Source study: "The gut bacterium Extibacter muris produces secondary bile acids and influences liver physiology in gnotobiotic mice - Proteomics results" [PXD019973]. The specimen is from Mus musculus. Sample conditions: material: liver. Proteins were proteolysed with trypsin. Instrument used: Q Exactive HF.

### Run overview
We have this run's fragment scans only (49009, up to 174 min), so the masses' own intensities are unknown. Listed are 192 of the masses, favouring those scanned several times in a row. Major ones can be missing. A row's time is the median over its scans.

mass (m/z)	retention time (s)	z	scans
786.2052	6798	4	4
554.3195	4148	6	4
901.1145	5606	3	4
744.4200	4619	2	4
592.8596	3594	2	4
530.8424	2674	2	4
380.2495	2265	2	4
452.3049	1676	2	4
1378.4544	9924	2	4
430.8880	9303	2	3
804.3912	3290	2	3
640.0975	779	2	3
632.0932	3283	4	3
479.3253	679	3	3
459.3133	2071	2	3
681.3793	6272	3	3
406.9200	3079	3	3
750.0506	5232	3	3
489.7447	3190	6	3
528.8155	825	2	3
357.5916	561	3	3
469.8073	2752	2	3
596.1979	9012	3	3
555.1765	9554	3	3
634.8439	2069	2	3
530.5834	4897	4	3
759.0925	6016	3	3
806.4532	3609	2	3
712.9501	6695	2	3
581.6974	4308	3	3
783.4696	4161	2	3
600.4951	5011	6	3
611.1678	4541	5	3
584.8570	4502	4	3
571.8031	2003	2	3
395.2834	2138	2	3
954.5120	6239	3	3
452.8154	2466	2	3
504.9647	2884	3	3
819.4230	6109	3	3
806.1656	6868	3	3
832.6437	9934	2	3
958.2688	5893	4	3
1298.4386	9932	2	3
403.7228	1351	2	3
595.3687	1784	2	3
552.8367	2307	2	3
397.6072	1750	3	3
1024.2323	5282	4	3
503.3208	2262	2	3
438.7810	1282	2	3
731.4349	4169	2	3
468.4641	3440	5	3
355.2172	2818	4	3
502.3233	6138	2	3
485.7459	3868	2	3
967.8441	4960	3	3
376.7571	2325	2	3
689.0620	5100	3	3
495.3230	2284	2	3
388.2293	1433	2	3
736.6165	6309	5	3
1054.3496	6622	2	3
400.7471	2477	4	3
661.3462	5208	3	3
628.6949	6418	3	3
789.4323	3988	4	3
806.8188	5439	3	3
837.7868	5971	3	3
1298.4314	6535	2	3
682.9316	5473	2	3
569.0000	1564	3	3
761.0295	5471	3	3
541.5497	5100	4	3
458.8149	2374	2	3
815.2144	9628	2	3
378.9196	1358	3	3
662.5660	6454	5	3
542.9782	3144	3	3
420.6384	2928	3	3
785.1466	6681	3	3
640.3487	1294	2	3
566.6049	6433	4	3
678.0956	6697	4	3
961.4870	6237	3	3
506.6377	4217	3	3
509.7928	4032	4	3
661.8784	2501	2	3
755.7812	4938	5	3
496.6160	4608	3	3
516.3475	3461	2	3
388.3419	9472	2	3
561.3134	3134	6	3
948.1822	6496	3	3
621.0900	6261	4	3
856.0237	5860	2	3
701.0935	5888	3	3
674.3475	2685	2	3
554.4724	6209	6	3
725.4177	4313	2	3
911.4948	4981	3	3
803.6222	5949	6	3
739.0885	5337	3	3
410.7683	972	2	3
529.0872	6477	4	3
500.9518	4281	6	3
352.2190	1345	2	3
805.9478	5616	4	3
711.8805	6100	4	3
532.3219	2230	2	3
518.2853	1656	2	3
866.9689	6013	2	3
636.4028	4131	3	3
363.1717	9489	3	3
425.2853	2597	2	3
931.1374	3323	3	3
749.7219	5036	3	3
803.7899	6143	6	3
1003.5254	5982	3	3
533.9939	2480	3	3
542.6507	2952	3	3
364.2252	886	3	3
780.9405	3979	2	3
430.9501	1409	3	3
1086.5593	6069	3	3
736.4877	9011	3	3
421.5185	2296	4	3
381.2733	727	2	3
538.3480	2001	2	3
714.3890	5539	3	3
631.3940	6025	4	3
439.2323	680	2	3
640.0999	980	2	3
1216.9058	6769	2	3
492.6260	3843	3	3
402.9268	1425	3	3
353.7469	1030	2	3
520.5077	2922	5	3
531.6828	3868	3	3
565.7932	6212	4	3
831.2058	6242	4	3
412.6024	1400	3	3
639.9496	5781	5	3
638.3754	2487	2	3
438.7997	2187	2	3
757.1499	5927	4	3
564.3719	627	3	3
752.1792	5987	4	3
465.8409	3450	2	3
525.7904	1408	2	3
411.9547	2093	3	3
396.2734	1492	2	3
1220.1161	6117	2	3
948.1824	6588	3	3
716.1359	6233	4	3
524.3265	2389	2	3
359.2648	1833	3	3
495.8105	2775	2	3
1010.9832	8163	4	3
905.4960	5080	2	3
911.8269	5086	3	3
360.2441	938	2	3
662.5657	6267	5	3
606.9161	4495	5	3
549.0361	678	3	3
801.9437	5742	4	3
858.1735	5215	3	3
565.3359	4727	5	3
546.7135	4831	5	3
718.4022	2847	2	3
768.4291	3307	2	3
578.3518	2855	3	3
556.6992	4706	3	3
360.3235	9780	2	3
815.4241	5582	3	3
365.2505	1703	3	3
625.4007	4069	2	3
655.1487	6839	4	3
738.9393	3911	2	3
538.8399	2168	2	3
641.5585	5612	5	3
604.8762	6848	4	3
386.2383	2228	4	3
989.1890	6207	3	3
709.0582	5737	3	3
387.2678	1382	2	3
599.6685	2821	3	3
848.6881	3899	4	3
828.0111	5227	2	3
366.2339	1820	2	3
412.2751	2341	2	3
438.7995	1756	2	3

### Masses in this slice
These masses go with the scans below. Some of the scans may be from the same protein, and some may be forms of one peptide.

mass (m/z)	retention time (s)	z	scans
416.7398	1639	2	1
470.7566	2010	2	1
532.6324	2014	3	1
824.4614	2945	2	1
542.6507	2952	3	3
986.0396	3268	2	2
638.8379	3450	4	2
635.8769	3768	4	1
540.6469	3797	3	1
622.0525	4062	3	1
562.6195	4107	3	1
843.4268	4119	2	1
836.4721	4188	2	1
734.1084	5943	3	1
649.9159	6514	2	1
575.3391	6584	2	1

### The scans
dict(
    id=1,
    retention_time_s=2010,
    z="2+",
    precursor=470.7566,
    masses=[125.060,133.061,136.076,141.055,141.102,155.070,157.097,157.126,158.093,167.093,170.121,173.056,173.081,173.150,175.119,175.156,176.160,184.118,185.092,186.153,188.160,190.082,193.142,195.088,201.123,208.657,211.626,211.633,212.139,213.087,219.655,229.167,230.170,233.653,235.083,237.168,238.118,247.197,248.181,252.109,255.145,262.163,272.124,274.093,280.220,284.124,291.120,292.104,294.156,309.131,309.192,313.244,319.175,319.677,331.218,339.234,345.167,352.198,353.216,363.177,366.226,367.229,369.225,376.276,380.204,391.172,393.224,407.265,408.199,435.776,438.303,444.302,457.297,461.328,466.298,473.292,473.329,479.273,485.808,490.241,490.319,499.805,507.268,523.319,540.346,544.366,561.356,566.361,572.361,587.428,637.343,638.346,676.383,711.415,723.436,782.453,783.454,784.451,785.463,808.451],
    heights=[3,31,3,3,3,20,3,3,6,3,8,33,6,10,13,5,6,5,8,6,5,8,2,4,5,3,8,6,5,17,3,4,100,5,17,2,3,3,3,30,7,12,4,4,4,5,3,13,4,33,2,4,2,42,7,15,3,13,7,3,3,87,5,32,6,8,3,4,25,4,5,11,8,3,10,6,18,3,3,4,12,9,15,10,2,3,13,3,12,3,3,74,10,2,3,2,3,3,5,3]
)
Interpreted peaks: 133.061 = y1 | 173.056 = y2-NH3 | 190.082 = y2 | 230.170 = whole tag | 272.124 = internal VGD | 319.677 = b4^2+ | 339.234 = a1 | 367.229 = b1 | 438.303 = a2 | 466.298 = b2 | 523.319 = b3 | 638.346 = b4 | 808.451 = b6
Candidates:
1. [+229.1629]-HVGDLGN	probable

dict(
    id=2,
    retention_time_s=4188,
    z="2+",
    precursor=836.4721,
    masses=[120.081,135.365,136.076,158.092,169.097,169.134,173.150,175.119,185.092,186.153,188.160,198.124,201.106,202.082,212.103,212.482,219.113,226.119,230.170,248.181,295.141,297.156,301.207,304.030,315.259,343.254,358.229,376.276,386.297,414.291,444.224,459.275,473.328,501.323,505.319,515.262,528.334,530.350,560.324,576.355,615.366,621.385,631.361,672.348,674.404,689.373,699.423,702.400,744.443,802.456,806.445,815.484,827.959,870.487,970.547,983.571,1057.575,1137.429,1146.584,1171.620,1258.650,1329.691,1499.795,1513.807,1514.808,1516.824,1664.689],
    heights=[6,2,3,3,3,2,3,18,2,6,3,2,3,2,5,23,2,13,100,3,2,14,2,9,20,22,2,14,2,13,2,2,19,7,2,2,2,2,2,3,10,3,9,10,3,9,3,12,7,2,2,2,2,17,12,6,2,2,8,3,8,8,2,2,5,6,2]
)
Interpreted peaks: 120.081 = F immonium | 158.092 = y1-NH3 | 169.097 = internal PA | 175.119 = y1 | 185.092 = internal SP | 198.124 = internal PQ-CO | 202.082 = internal SN | 219.113 = internal AF | 226.119 = internal PQ | 230.170 = whole tag | 297.156 = internal PQA | 315.259 = a1 | 343.254 = b1 | 386.297 = a2 | 414.291 = b2 | 444.224 = internal PQAF | 473.328 = a3 | 501.323 = b3 | 515.262 = internal PQAFA | 615.366 = b4 | 672.348 = y6-NH3 | 674.404 = a5 | 689.373 = y6 | 702.400 = b5 | 802.456 = y7 | 827.959 = precursor-NH3^2+ | 870.487 = b7 | 970.547 = y9 | 983.571 = b8 | 1057.575 = y10 | 1171.620 = y11 | 1258.650 = y12 | 1329.691 = y13
Candidates:
1. [+229.1629]-LASNSPALPQAFAR	confident

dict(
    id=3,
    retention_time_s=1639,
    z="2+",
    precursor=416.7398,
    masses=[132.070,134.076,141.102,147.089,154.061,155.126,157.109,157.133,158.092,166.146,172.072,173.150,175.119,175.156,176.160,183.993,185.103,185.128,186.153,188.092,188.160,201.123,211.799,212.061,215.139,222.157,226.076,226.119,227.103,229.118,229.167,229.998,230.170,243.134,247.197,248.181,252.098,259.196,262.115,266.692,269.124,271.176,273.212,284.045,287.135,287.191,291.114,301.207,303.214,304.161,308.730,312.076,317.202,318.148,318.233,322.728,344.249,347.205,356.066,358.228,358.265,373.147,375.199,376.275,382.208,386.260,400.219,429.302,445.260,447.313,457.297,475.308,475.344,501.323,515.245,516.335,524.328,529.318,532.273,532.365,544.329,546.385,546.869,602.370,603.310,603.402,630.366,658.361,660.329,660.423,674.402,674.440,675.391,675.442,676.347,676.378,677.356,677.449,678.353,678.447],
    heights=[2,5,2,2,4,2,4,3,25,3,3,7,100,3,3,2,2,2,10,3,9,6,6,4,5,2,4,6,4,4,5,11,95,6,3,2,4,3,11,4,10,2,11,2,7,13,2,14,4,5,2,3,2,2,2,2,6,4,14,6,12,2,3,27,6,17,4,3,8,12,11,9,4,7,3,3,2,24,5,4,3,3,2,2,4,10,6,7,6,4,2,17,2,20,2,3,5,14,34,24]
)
Interpreted peaks: none made
Candidates: unknown

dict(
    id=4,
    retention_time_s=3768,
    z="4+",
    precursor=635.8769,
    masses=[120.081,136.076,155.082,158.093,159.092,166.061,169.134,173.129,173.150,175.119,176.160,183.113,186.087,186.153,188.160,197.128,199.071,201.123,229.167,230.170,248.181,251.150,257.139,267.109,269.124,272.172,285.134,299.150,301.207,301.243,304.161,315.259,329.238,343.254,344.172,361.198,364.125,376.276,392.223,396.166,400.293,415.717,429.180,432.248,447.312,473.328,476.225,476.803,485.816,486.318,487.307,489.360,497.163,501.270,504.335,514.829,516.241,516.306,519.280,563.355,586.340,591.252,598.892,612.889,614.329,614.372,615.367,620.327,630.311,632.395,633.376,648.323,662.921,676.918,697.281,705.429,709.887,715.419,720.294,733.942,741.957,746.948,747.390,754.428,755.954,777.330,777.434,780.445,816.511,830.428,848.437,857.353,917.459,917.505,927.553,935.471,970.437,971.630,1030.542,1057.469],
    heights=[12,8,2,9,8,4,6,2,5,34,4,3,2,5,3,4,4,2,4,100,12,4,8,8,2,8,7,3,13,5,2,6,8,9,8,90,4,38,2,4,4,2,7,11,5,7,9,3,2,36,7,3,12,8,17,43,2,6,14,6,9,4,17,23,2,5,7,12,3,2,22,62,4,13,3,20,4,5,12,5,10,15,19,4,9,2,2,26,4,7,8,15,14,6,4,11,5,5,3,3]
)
Interpreted peaks: 120.081 = F immonium | 230.170 = whole tag | 301.243 = a1 | 329.238 = b1 | 376.276 = y1 | 400.293 = b3^2+ | 486.318 = b5^2+ | 487.307 = y2-NH3 | 504.335 = y2 | 514.829 = b6^2+ | 563.355 = b7^2+ | 612.889 = b8^2+ | 615.367 = y3-H2O | 633.376 = y3 | 676.918 = b9^2+ | 705.429 = b10^2+ | 746.948 = b11-H2O^2+ | 755.954 = b11^2+ | 780.445 = y4 | 917.505 = y5 | 971.630 = b5
Candidates:
1. [+229.1629]-VLK[+229.1629]GDGPVQGTIHFEQK[+229.1629]	confident

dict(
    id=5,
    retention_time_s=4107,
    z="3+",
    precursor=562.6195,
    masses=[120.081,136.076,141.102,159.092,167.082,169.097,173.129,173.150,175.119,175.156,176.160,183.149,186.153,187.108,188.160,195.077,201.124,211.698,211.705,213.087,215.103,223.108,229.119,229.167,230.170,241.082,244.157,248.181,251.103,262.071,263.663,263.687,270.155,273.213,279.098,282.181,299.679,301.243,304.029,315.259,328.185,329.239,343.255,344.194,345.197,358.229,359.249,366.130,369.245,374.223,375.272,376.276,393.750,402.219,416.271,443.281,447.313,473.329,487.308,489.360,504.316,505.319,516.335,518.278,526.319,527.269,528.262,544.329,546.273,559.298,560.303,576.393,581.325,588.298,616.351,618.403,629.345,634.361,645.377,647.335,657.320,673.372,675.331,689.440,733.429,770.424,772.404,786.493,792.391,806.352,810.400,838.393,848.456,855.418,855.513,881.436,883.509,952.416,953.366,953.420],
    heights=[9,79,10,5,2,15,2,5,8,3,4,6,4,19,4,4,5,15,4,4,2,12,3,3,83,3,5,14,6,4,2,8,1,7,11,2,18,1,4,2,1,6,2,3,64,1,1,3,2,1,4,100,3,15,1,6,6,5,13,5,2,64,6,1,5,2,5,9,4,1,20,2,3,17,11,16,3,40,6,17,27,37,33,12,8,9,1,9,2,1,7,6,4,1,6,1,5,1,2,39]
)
Interpreted peaks: 136.076 = Y immonium | 159.092 = W immonium | 187.108 = internal DV-CO | 201.124 = internal VE-CO | 215.103 = internal DV | 223.108 = internal SY-CO | 229.119 = internal VE | 230.170 = whole tag | 244.157 = y2-H2O^2+ | 251.103 = internal SY | 279.098 = internal YD | 345.197 = b1 | 359.249 = y1-NH3 | 366.130 = internal SYD | 374.223 = a2 | 376.276 = y1 | 402.219 = b2 | 487.308 = y2-H2O | 505.319 = y2 | 560.303 = a3 | 588.298 = b3 | 616.351 = y3-H2O | 634.361 = y3 | 647.335 = a4 | 657.320 = b4-H2O | 675.331 = b4 | 733.429 = y4 | 810.400 = a5 | 838.393 = b5 | 848.456 = y5 | 953.420 = b6
Candidates:
1. [+229.1629]-N[+0.9840]GWSYDVEEK[+229.1629]	confident

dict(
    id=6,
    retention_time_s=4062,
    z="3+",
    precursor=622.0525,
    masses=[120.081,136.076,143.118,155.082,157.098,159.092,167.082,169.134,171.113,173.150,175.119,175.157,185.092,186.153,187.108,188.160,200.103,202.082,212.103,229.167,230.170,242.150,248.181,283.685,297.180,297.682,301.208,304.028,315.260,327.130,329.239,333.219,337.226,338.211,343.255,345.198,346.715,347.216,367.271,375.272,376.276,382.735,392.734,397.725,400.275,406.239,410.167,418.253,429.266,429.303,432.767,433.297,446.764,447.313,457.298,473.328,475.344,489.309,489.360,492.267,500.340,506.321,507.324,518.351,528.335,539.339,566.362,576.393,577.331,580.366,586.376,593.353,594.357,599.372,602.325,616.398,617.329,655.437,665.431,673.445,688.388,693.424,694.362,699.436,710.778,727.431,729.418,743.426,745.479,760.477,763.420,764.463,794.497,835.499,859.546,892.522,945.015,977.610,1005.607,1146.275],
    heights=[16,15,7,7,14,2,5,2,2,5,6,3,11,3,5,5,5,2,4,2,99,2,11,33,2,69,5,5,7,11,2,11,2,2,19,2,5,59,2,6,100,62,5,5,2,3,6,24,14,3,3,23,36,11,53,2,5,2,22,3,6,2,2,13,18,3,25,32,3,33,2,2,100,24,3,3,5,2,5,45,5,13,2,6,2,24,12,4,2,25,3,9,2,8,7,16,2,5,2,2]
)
Interpreted peaks: 143.118 = internal VA-CO | 157.098 = internal SP-CO | 167.082 = internal SP-H2O | 171.113 = internal VA | 185.092 = internal SP | 187.108 = internal VS | 200.103 = internal AAG | 230.170 = whole tag | 242.150 = internal VAA | 297.682 = b3^2+ | 315.260 = a1 | 337.226 = y4^2+ | 338.211 = b4-H2O^2+ | 343.255 = b1 | 347.216 = b4^2+ | 376.276 = y1 | 382.735 = b5^2+ | 418.253 = b6^2+ | 429.303 = a2 | 446.764 = b7^2+ | 457.298 = b2 | 489.360 = y2 | 506.321 = y8-H2O^2+ | 566.362 = a3 | 576.393 = y3 | 577.331 = b3-NH3 | 594.357 = b3 | 655.437 = y4-H2O | 665.431 = a4 | 673.445 = y4 | 693.424 = b4 | 760.477 = y5 | 764.463 = b5 | 835.499 = b6 | 859.546 = y6 | 892.522 = b7 | 977.610 = a8 | 1005.607 = b8
Candidates:
1. [+229.1629]-LNHVAAGLVSPSLK[+229.1629]	confident

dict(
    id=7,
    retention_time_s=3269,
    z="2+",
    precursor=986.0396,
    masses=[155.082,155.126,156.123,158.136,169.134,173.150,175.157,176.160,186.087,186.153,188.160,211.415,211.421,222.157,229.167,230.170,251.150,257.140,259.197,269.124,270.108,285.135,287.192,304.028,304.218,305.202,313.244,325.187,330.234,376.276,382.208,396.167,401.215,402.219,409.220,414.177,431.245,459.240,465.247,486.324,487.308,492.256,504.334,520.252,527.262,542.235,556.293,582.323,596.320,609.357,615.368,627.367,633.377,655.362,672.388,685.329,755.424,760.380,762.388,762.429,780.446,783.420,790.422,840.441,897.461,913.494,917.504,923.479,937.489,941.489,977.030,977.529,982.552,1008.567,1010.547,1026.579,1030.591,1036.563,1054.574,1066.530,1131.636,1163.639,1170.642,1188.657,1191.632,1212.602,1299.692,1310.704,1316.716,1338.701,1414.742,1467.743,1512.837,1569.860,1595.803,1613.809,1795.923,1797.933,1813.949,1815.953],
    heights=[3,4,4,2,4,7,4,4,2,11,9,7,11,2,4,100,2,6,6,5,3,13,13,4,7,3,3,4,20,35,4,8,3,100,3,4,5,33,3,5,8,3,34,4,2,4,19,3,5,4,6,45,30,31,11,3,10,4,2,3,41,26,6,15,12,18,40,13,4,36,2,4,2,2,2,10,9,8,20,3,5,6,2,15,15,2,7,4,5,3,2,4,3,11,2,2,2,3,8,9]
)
Relative to scan 4, the neutral mass is about 569.41 Da lighter. Shared peaks include that scan's y1, y2, y3, y4 and y5. Shifted by that mass: scan 4's b5 to 402.219 (b2 here).
Interpreted peaks: 155.082 = internal GP | 186.087 = internal QG | 230.170 = whole tag | 251.150 = internal IH | 257.140 = internal HF-CO | 259.197 = a1 | 270.108 = internal DGP | 285.135 = internal HF | 287.192 = b1 | 325.187 = internal PVQ | 376.276 = y1 | 382.208 = internal GPVQ | 396.167 = internal HFE-H2O | 402.219 = b2 | 409.220 = internal GTIH | 414.177 = internal HFE | 431.245 = a3 | 459.240 = b3 | 486.324 = y2-H2O | 487.308 = y2-NH3 | 504.334 = y2 | 527.262 = internal IHFE | 542.235 = internal HFEQ | 556.293 = b4 | 596.320 = b10^2+ | 615.368 = y3-H2O | 627.367 = a5 | 633.377 = y3 | 655.362 = b5 | 755.424 = a6 | 762.429 = y4-H2O | 780.446 = y4 | 783.420 = b6 | 840.441 = b7 | 913.494 = a8 | 917.504 = y5 | 923.479 = b8-H2O | 941.489 = b8 | 977.030 = precursor-H2O^2+ | 977.529 = precursor-NH3^2+ | 1026.579 = a9 | 1030.591 = y6 | 1036.563 = b9-H2O | 1054.574 = b9 | 1131.636 = y7 | 1163.639 = a10 | 1170.642 = y8-H2O | 1188.657 = y8 | 1191.632 = b10 | 1299.692 = y9-NH3 | 1310.704 = a11 | 1316.716 = y9 | 1338.701 = b11 | 1467.743 = b12 | 1512.837 = y11 | 1569.860 = y12 | 1595.803 = b13
Candidates:
1. [+229.1629]-GDGPVQGTIHFEQK[+229.1629]	confident

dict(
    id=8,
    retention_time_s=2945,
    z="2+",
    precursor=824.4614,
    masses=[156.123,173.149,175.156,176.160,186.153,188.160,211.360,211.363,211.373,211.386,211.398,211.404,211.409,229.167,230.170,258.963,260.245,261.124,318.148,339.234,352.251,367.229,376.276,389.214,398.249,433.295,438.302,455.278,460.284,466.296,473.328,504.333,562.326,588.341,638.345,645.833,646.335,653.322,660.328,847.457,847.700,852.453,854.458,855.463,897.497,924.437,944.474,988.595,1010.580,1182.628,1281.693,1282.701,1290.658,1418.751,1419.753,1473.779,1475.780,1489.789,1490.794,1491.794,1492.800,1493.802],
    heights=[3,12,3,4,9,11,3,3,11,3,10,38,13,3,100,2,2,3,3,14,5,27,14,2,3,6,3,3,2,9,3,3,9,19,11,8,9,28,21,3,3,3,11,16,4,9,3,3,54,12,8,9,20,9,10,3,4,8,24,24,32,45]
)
Interpreted peaks: 230.170 = whole tag | 339.234 = a1 | 367.229 = b1 | 376.276 = y1 | 433.295 = y2 | 438.302 = a2 | 466.296 = b2 | 504.333 = y3 | 660.328 = b4 | 944.474 = b7 | 988.595 = y8 | 1182.628 = y10 | 1281.693 = y11 | 1282.701 = y11 isotope
Candidates:
1. [+229.1629]-HVGDLGNVTAGK[+229.1629] plus a sodium ion in place of a proton (+21.982 Da), site not determined	probable

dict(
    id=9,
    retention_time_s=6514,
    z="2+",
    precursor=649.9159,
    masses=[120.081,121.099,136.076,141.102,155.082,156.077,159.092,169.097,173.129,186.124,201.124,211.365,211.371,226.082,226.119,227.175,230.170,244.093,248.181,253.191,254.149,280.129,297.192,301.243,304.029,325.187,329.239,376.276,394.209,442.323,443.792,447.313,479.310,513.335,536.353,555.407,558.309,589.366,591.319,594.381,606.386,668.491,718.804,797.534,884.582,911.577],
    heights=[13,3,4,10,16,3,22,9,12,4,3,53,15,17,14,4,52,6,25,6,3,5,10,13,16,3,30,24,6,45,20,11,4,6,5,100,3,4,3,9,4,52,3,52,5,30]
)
Interpreted peaks: none made
Candidates: no reliable match

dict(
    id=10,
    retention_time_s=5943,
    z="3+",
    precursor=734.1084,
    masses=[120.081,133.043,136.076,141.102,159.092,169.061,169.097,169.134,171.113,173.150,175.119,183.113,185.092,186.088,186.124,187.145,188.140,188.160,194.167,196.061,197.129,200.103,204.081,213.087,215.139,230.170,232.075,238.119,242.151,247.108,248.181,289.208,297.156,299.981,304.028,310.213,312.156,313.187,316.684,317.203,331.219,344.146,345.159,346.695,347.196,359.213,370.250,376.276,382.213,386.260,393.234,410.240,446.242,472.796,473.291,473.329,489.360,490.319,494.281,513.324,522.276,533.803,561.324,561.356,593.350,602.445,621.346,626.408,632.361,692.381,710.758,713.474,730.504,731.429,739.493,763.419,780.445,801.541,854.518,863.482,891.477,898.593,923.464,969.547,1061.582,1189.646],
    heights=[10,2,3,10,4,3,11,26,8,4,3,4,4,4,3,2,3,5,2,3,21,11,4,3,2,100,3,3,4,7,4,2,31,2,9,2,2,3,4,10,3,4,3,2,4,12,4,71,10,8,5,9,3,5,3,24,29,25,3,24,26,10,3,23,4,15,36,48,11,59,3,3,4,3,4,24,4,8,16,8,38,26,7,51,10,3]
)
Interpreted peaks: 136.076 = Y immonium | 230.170 = whole tag | 242.151 = internal VAA | 297.156 = internal PAQ | 313.187 = internal AQL | 331.219 = a1 | 359.213 = b1 | 376.276 = y1 | 410.240 = internal QLPA | 489.360 = y2 | 494.281 = a2 | 522.276 = b2 | 593.350 = a3 | 602.445 = y3 | 621.346 = b3 | 692.381 = b4 | 713.474 = y4-NH3 | 730.504 = y4 | 763.419 = b5 | 801.541 = y5 | 863.482 = a6 | 891.477 = b6 | 898.593 = y6 | 1061.582 = b8 | 1189.646 = b9
Candidates:
1. [+229.1629]-EYVAAQLGQLPAQLLK[+229.1629]	confident
Likely also present: [+229.1629]-SPVLLDDPVLC[+57.0215]AMANK[+229.1629] [z=3] - 490.319 = y2 | 513.324 = b3 | 561.356 = y3 | 626.408 = b4 | 739.493 = b5 | 854.518 = b6 | 923.464 = y6 | 969.547 = b7

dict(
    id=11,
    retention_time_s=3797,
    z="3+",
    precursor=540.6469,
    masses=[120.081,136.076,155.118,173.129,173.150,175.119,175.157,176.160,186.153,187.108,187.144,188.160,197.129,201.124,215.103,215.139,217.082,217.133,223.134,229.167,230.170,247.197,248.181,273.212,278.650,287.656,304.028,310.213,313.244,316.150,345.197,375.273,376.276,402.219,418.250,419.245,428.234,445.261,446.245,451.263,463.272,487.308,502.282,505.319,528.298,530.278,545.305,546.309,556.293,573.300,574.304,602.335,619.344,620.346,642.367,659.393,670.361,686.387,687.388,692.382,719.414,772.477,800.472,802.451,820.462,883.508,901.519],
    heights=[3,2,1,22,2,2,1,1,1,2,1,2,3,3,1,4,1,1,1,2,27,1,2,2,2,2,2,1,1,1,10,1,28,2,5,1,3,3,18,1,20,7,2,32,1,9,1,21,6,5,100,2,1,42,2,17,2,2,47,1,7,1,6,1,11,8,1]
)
Interpreted peaks: 173.129 = internal TV-CO | 187.108 = internal VD-CO | 187.144 = internal IT-CO | 197.129 = internal IT-H2O | 201.124 = internal TV | 215.103 = internal VD | 215.139 = internal IT | 230.170 = whole tag | 316.150 = internal TVD | 345.197 = b1 | 376.276 = y1 | 402.219 = y5-NH3^2+ | 418.250 = a2 | 428.234 = b2-H2O | 446.245 = b2 | 487.308 = y2-H2O | 505.319 = y2 | 546.309 = a3 | 556.293 = b3-H2O | 574.304 = b3 | 602.335 = y3-H2O | 620.346 = y3 | 659.393 = a4 | 670.361 = b4-NH3 | 687.388 = b4 | 719.414 = y4 | 772.477 = a5 | 800.472 = b5 | 802.451 = y5-H2O | 820.462 = y5 | 883.508 = b6-H2O | 901.519 = b6
Candidates:
1. [+229.1629]-DTQLITVDEK[+229.1629]	confident

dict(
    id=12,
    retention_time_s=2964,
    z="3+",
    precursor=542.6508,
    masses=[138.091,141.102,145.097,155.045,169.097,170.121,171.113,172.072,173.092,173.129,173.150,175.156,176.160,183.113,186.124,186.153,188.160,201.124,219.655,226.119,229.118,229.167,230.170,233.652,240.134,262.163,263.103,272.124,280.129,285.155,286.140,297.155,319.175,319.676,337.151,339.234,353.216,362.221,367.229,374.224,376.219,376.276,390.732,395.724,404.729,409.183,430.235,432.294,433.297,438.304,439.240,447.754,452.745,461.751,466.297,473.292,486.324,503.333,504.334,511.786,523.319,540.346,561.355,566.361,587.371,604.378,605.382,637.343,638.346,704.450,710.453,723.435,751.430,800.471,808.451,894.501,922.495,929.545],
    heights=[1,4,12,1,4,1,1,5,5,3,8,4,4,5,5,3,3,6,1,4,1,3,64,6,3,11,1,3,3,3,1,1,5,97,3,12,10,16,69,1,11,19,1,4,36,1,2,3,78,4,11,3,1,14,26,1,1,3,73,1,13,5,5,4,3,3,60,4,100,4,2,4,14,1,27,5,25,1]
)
Compared with scan 8, the neutral mass is about 21.98 Da lighter. Recurring here: scan 8's b1, b2, y1, y2 and y3. Moved by the same mass: that scan's b4 to 638.346, b7 to 922.495.
Interpreted peaks: 145.097 = internal TA-CO | 171.113 = internal LG | 172.072 = internal GN | 173.092 = internal TA | 173.129 = internal VT-CO | 183.113 = internal VT-H2O | 201.124 = internal VT | 229.118 = internal DL | 230.170 = whole tag | 233.652 = b2^2+ | 262.163 = b3^2+ | 272.124 = internal VGD | 285.155 = internal LGN | 286.140 = internal GDL | 319.676 = b4^2+ | 339.234 = a1 | 367.229 = b1 | 376.219 = b5^2+ | 376.276 = y1 | 395.724 = b6-H2O^2+ | 404.729 = b6^2+ | 433.297 = y2 | 438.304 = a2 | 452.745 = b7-H2O^2+ | 461.751 = b7^2+ | 466.297 = b2 | 486.324 = y3-H2O | 504.334 = y3 | 523.319 = b3 | 587.371 = y4-H2O | 605.382 = y4 | 638.346 = b4 | 704.450 = y5 | 723.435 = a5 | 751.430 = b5 | 808.451 = b6 | 894.501 = a7 | 922.495 = b7
Candidates:
1. [+229.1629]-HVGDLGNVTAGK[+229.1629]	confident

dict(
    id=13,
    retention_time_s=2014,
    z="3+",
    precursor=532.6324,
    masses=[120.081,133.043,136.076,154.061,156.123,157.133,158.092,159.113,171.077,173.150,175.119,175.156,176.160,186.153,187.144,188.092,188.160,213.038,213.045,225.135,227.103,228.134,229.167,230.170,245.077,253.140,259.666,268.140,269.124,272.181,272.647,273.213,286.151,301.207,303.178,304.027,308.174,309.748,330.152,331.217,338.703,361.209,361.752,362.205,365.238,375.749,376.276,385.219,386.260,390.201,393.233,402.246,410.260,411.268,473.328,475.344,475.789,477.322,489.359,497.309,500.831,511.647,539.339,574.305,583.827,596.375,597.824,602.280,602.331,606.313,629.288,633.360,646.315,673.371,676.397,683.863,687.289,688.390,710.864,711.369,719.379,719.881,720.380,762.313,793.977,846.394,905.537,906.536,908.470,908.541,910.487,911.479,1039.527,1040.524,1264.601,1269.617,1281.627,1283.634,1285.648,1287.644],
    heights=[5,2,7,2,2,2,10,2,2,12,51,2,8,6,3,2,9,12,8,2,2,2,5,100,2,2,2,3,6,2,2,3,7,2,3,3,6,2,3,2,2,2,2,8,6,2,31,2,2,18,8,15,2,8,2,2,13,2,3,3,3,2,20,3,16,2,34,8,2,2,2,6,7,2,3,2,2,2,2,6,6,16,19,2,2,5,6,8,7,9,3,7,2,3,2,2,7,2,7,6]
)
Interpreted peaks: 136.076 = Y immonium | 158.092 = y1-NH3 | 175.119 = y1 | 230.170 = whole tag | 286.151 = y2-NH3 | 303.178 = y2 | 365.238 = a1 | 375.749 = b2^2+ | 385.219 = y3-NH3 | 393.233 = b1 | 402.246 = y3 | 411.268 = b3^2+ | 475.789 = b4^2+ | 597.824 = b6^2+ | 602.331 = y8^2+ | 629.288 = y5-NH3 | 646.315 = y5 | 673.371 = internal K[+229.1629]AED | 846.394 = y7
Candidates:
1. [+229.1629]-YK[+229.1629]AEDEVQR	confident

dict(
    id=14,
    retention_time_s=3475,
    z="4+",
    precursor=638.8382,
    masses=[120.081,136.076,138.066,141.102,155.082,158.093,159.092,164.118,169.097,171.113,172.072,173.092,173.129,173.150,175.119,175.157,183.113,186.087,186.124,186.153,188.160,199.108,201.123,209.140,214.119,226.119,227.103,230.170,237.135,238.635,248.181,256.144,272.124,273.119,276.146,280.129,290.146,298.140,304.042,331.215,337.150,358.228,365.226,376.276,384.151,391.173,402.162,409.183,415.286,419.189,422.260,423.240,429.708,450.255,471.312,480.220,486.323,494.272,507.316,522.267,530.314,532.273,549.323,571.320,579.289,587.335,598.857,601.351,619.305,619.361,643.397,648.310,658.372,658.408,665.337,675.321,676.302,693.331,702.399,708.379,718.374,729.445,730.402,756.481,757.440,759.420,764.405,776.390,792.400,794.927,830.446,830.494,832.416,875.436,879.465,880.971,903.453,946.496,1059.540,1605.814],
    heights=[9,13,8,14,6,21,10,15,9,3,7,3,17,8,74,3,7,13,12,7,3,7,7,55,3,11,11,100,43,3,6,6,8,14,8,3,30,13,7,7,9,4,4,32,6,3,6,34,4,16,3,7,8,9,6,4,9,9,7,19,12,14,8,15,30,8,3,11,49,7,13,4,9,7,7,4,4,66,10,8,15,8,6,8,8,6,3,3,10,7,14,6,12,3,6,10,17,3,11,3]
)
Interpreted peaks: 155.082 = internal TA-H2O | 158.093 = y1-NH3 | 171.113 = internal LG | 172.072 = internal GN | 173.092 = internal TA | 173.129 = internal VT-CO | 175.119 = y1 | 183.113 = internal VT-H2O | 186.087 = internal AN | 186.124 = internal NV-CO | 201.123 = internal VT | 209.140 = a2 | 214.119 = internal NV | 230.170 = whole tag | 237.135 = b2 | 272.124 = internal VGD | 273.119 = y2-NH3 | 276.146 = b3-H2O | 290.146 = y2 | 391.173 = b4-H2O | 402.162 = y3-NH3 | 409.183 = b4 | 415.286 = internal GK[+229.1629] | 419.189 = y3 | 486.323 = internal AGK[+229.1629] | 494.272 = a5 | 522.267 = b5 | 530.314 = internal GK[+229.1629]D | 532.273 = y4 | 579.289 = b6 | 587.335 = internal GK[+229.1629]DG | 601.351 = internal AGK[+229.1629]D | 619.305 = y5 | 665.337 = a7 | 675.321 = b7-H2O | 676.302 = b7-NH3 | 693.331 = b7 | 718.374 = y6 | 764.405 = a8 | 792.400 = b8 | 794.927 = y13^2+ | 830.446 = y14^2+ | 832.416 = y7 | 875.436 = b9-H2O | 880.971 = y15^2+ | 903.453 = y8 | 1059.540 = y10
Candidates:
1. HVGDLGNVTAGK[+229.1629]DGVANVSIEDR	confident

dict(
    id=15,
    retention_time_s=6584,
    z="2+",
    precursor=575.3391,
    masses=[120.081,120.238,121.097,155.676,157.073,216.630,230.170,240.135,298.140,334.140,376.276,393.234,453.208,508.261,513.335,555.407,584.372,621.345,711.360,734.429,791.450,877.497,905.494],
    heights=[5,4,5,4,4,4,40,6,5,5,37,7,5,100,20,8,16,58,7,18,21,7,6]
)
Interpreted peaks: 230.170 = whole tag | 393.234 = b1 | 508.261 = b2 | 621.345 = b3 | 734.429 = b4 | 791.450 = b5 | 877.497 = a6 | 905.494 = b6
Candidates:
1. [+229.1629]-YDIIGNIL	confident

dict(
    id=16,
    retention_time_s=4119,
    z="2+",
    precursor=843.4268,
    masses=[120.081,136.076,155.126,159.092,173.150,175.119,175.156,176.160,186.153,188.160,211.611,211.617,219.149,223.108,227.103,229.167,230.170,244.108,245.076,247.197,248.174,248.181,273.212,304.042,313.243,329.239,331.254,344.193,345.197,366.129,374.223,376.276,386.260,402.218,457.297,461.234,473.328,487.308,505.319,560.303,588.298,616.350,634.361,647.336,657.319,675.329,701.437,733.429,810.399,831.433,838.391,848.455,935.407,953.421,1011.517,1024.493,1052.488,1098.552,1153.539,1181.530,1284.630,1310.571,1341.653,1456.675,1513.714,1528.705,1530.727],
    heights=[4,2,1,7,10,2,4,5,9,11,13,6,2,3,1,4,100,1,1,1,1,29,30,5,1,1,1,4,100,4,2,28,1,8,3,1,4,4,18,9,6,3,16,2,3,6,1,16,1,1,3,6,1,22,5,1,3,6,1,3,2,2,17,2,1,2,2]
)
Same neutral mass as scan 5, in a different charge state and at about the same time. The peaks in common include scan 5's b4, b5, b6, y1, y2, y3, y4 and y5.
Interpreted peaks: 136.076 = Y immonium | 159.092 = W immonium | 230.170 = whole tag | 244.108 = internal GW | 345.197 = b1 | 366.129 = internal SYD | 374.223 = a2 | 376.276 = y1 | 402.218 = b2 | 487.308 = y2-H2O | 505.319 = y2 | 560.303 = a3 | 588.298 = b3 | 616.350 = y3-H2O | 634.361 = y3 | 647.336 = a4 | 657.319 = b4-H2O | 675.329 = b4 | 733.429 = y4 | 810.399 = a5 | 831.433 = y5-NH3 | 838.391 = b5 | 848.455 = y5 | 935.407 = b6-H2O | 953.421 = b6 | 1011.517 = y6 | 1024.493 = a7 | 1052.488 = b7 | 1098.552 = y7 | 1153.539 = a8 | 1181.530 = b8 | 1284.630 = y8 | 1310.571 = b9 | 1341.653 = y9
Candidates:
1. [+229.1629]-N[+0.9840]GWSYDVEEK[+229.1629]	confident

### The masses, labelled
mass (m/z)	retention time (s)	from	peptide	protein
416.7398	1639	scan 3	unknown	-
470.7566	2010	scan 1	[+229.1629]-HVGDLGN	Sod1
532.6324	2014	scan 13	[+229.1629]-YK[+229.1629]AEDEVQR	Hspa1a (or a close relative)
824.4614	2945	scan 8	[+229.1629]-HVGDLGNVTAGK[+229.1629] and a sodium ion in place of a proton (+21.982 Da), position not fixed by the fragments	Sod1
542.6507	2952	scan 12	[+229.1629]-HVGDLGNVTAGK[+229.1629]	Sod1
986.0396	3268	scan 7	[+229.1629]-GDGPVQGTIHFEQK[+229.1629]	Sod1
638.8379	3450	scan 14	HVGDLGNVTAGK[+229.1629]DGVANVSIEDR	Sod1
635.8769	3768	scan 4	[+229.1629]-VLK[+229.1629]GDGPVQGTIHFEQK[+229.1629]	Sod1
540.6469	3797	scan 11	[+229.1629]-DTQLITVDEK[+229.1629]	Ndufs4
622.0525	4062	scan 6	[+229.1629]-LNHVAAGLVSPSLK[+229.1629]	Srsf11
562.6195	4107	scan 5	[+229.1629]-N[+0.9840]GWSYDVEEK[+229.1629]	Ndufs4
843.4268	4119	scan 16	[+229.1629]-N[+0.9840]GWSYDVEEK[+229.1629]	Ndufs4
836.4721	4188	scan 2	[+229.1629]-LASNSPALPQAFAR	a variant or close relative of Psmd9
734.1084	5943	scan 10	[+229.1629]-EYVAAQLGQLPAQLLK[+229.1629]	Safb2
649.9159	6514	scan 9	unknown	-
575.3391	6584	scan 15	[+229.1629]-YDIIGNIL	Ngp

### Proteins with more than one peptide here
- Scans 1, 4, 7, 8, 12 and 14: 5 peptides of Superoxide dismutase [Cu-Zn] (Sod1, P08228). These scans cover residues 8-24 and 81-103 of its 154 residues.
- Scans 5, 11 and 16: 2 peptides of NADH dehydrogenase [ubiquinone] iron-sulfur protein 4, mitochondrial (Ndufs4, Q9CXZ1). These scans cover residues 49-58 and 141-150 of its 175 residues.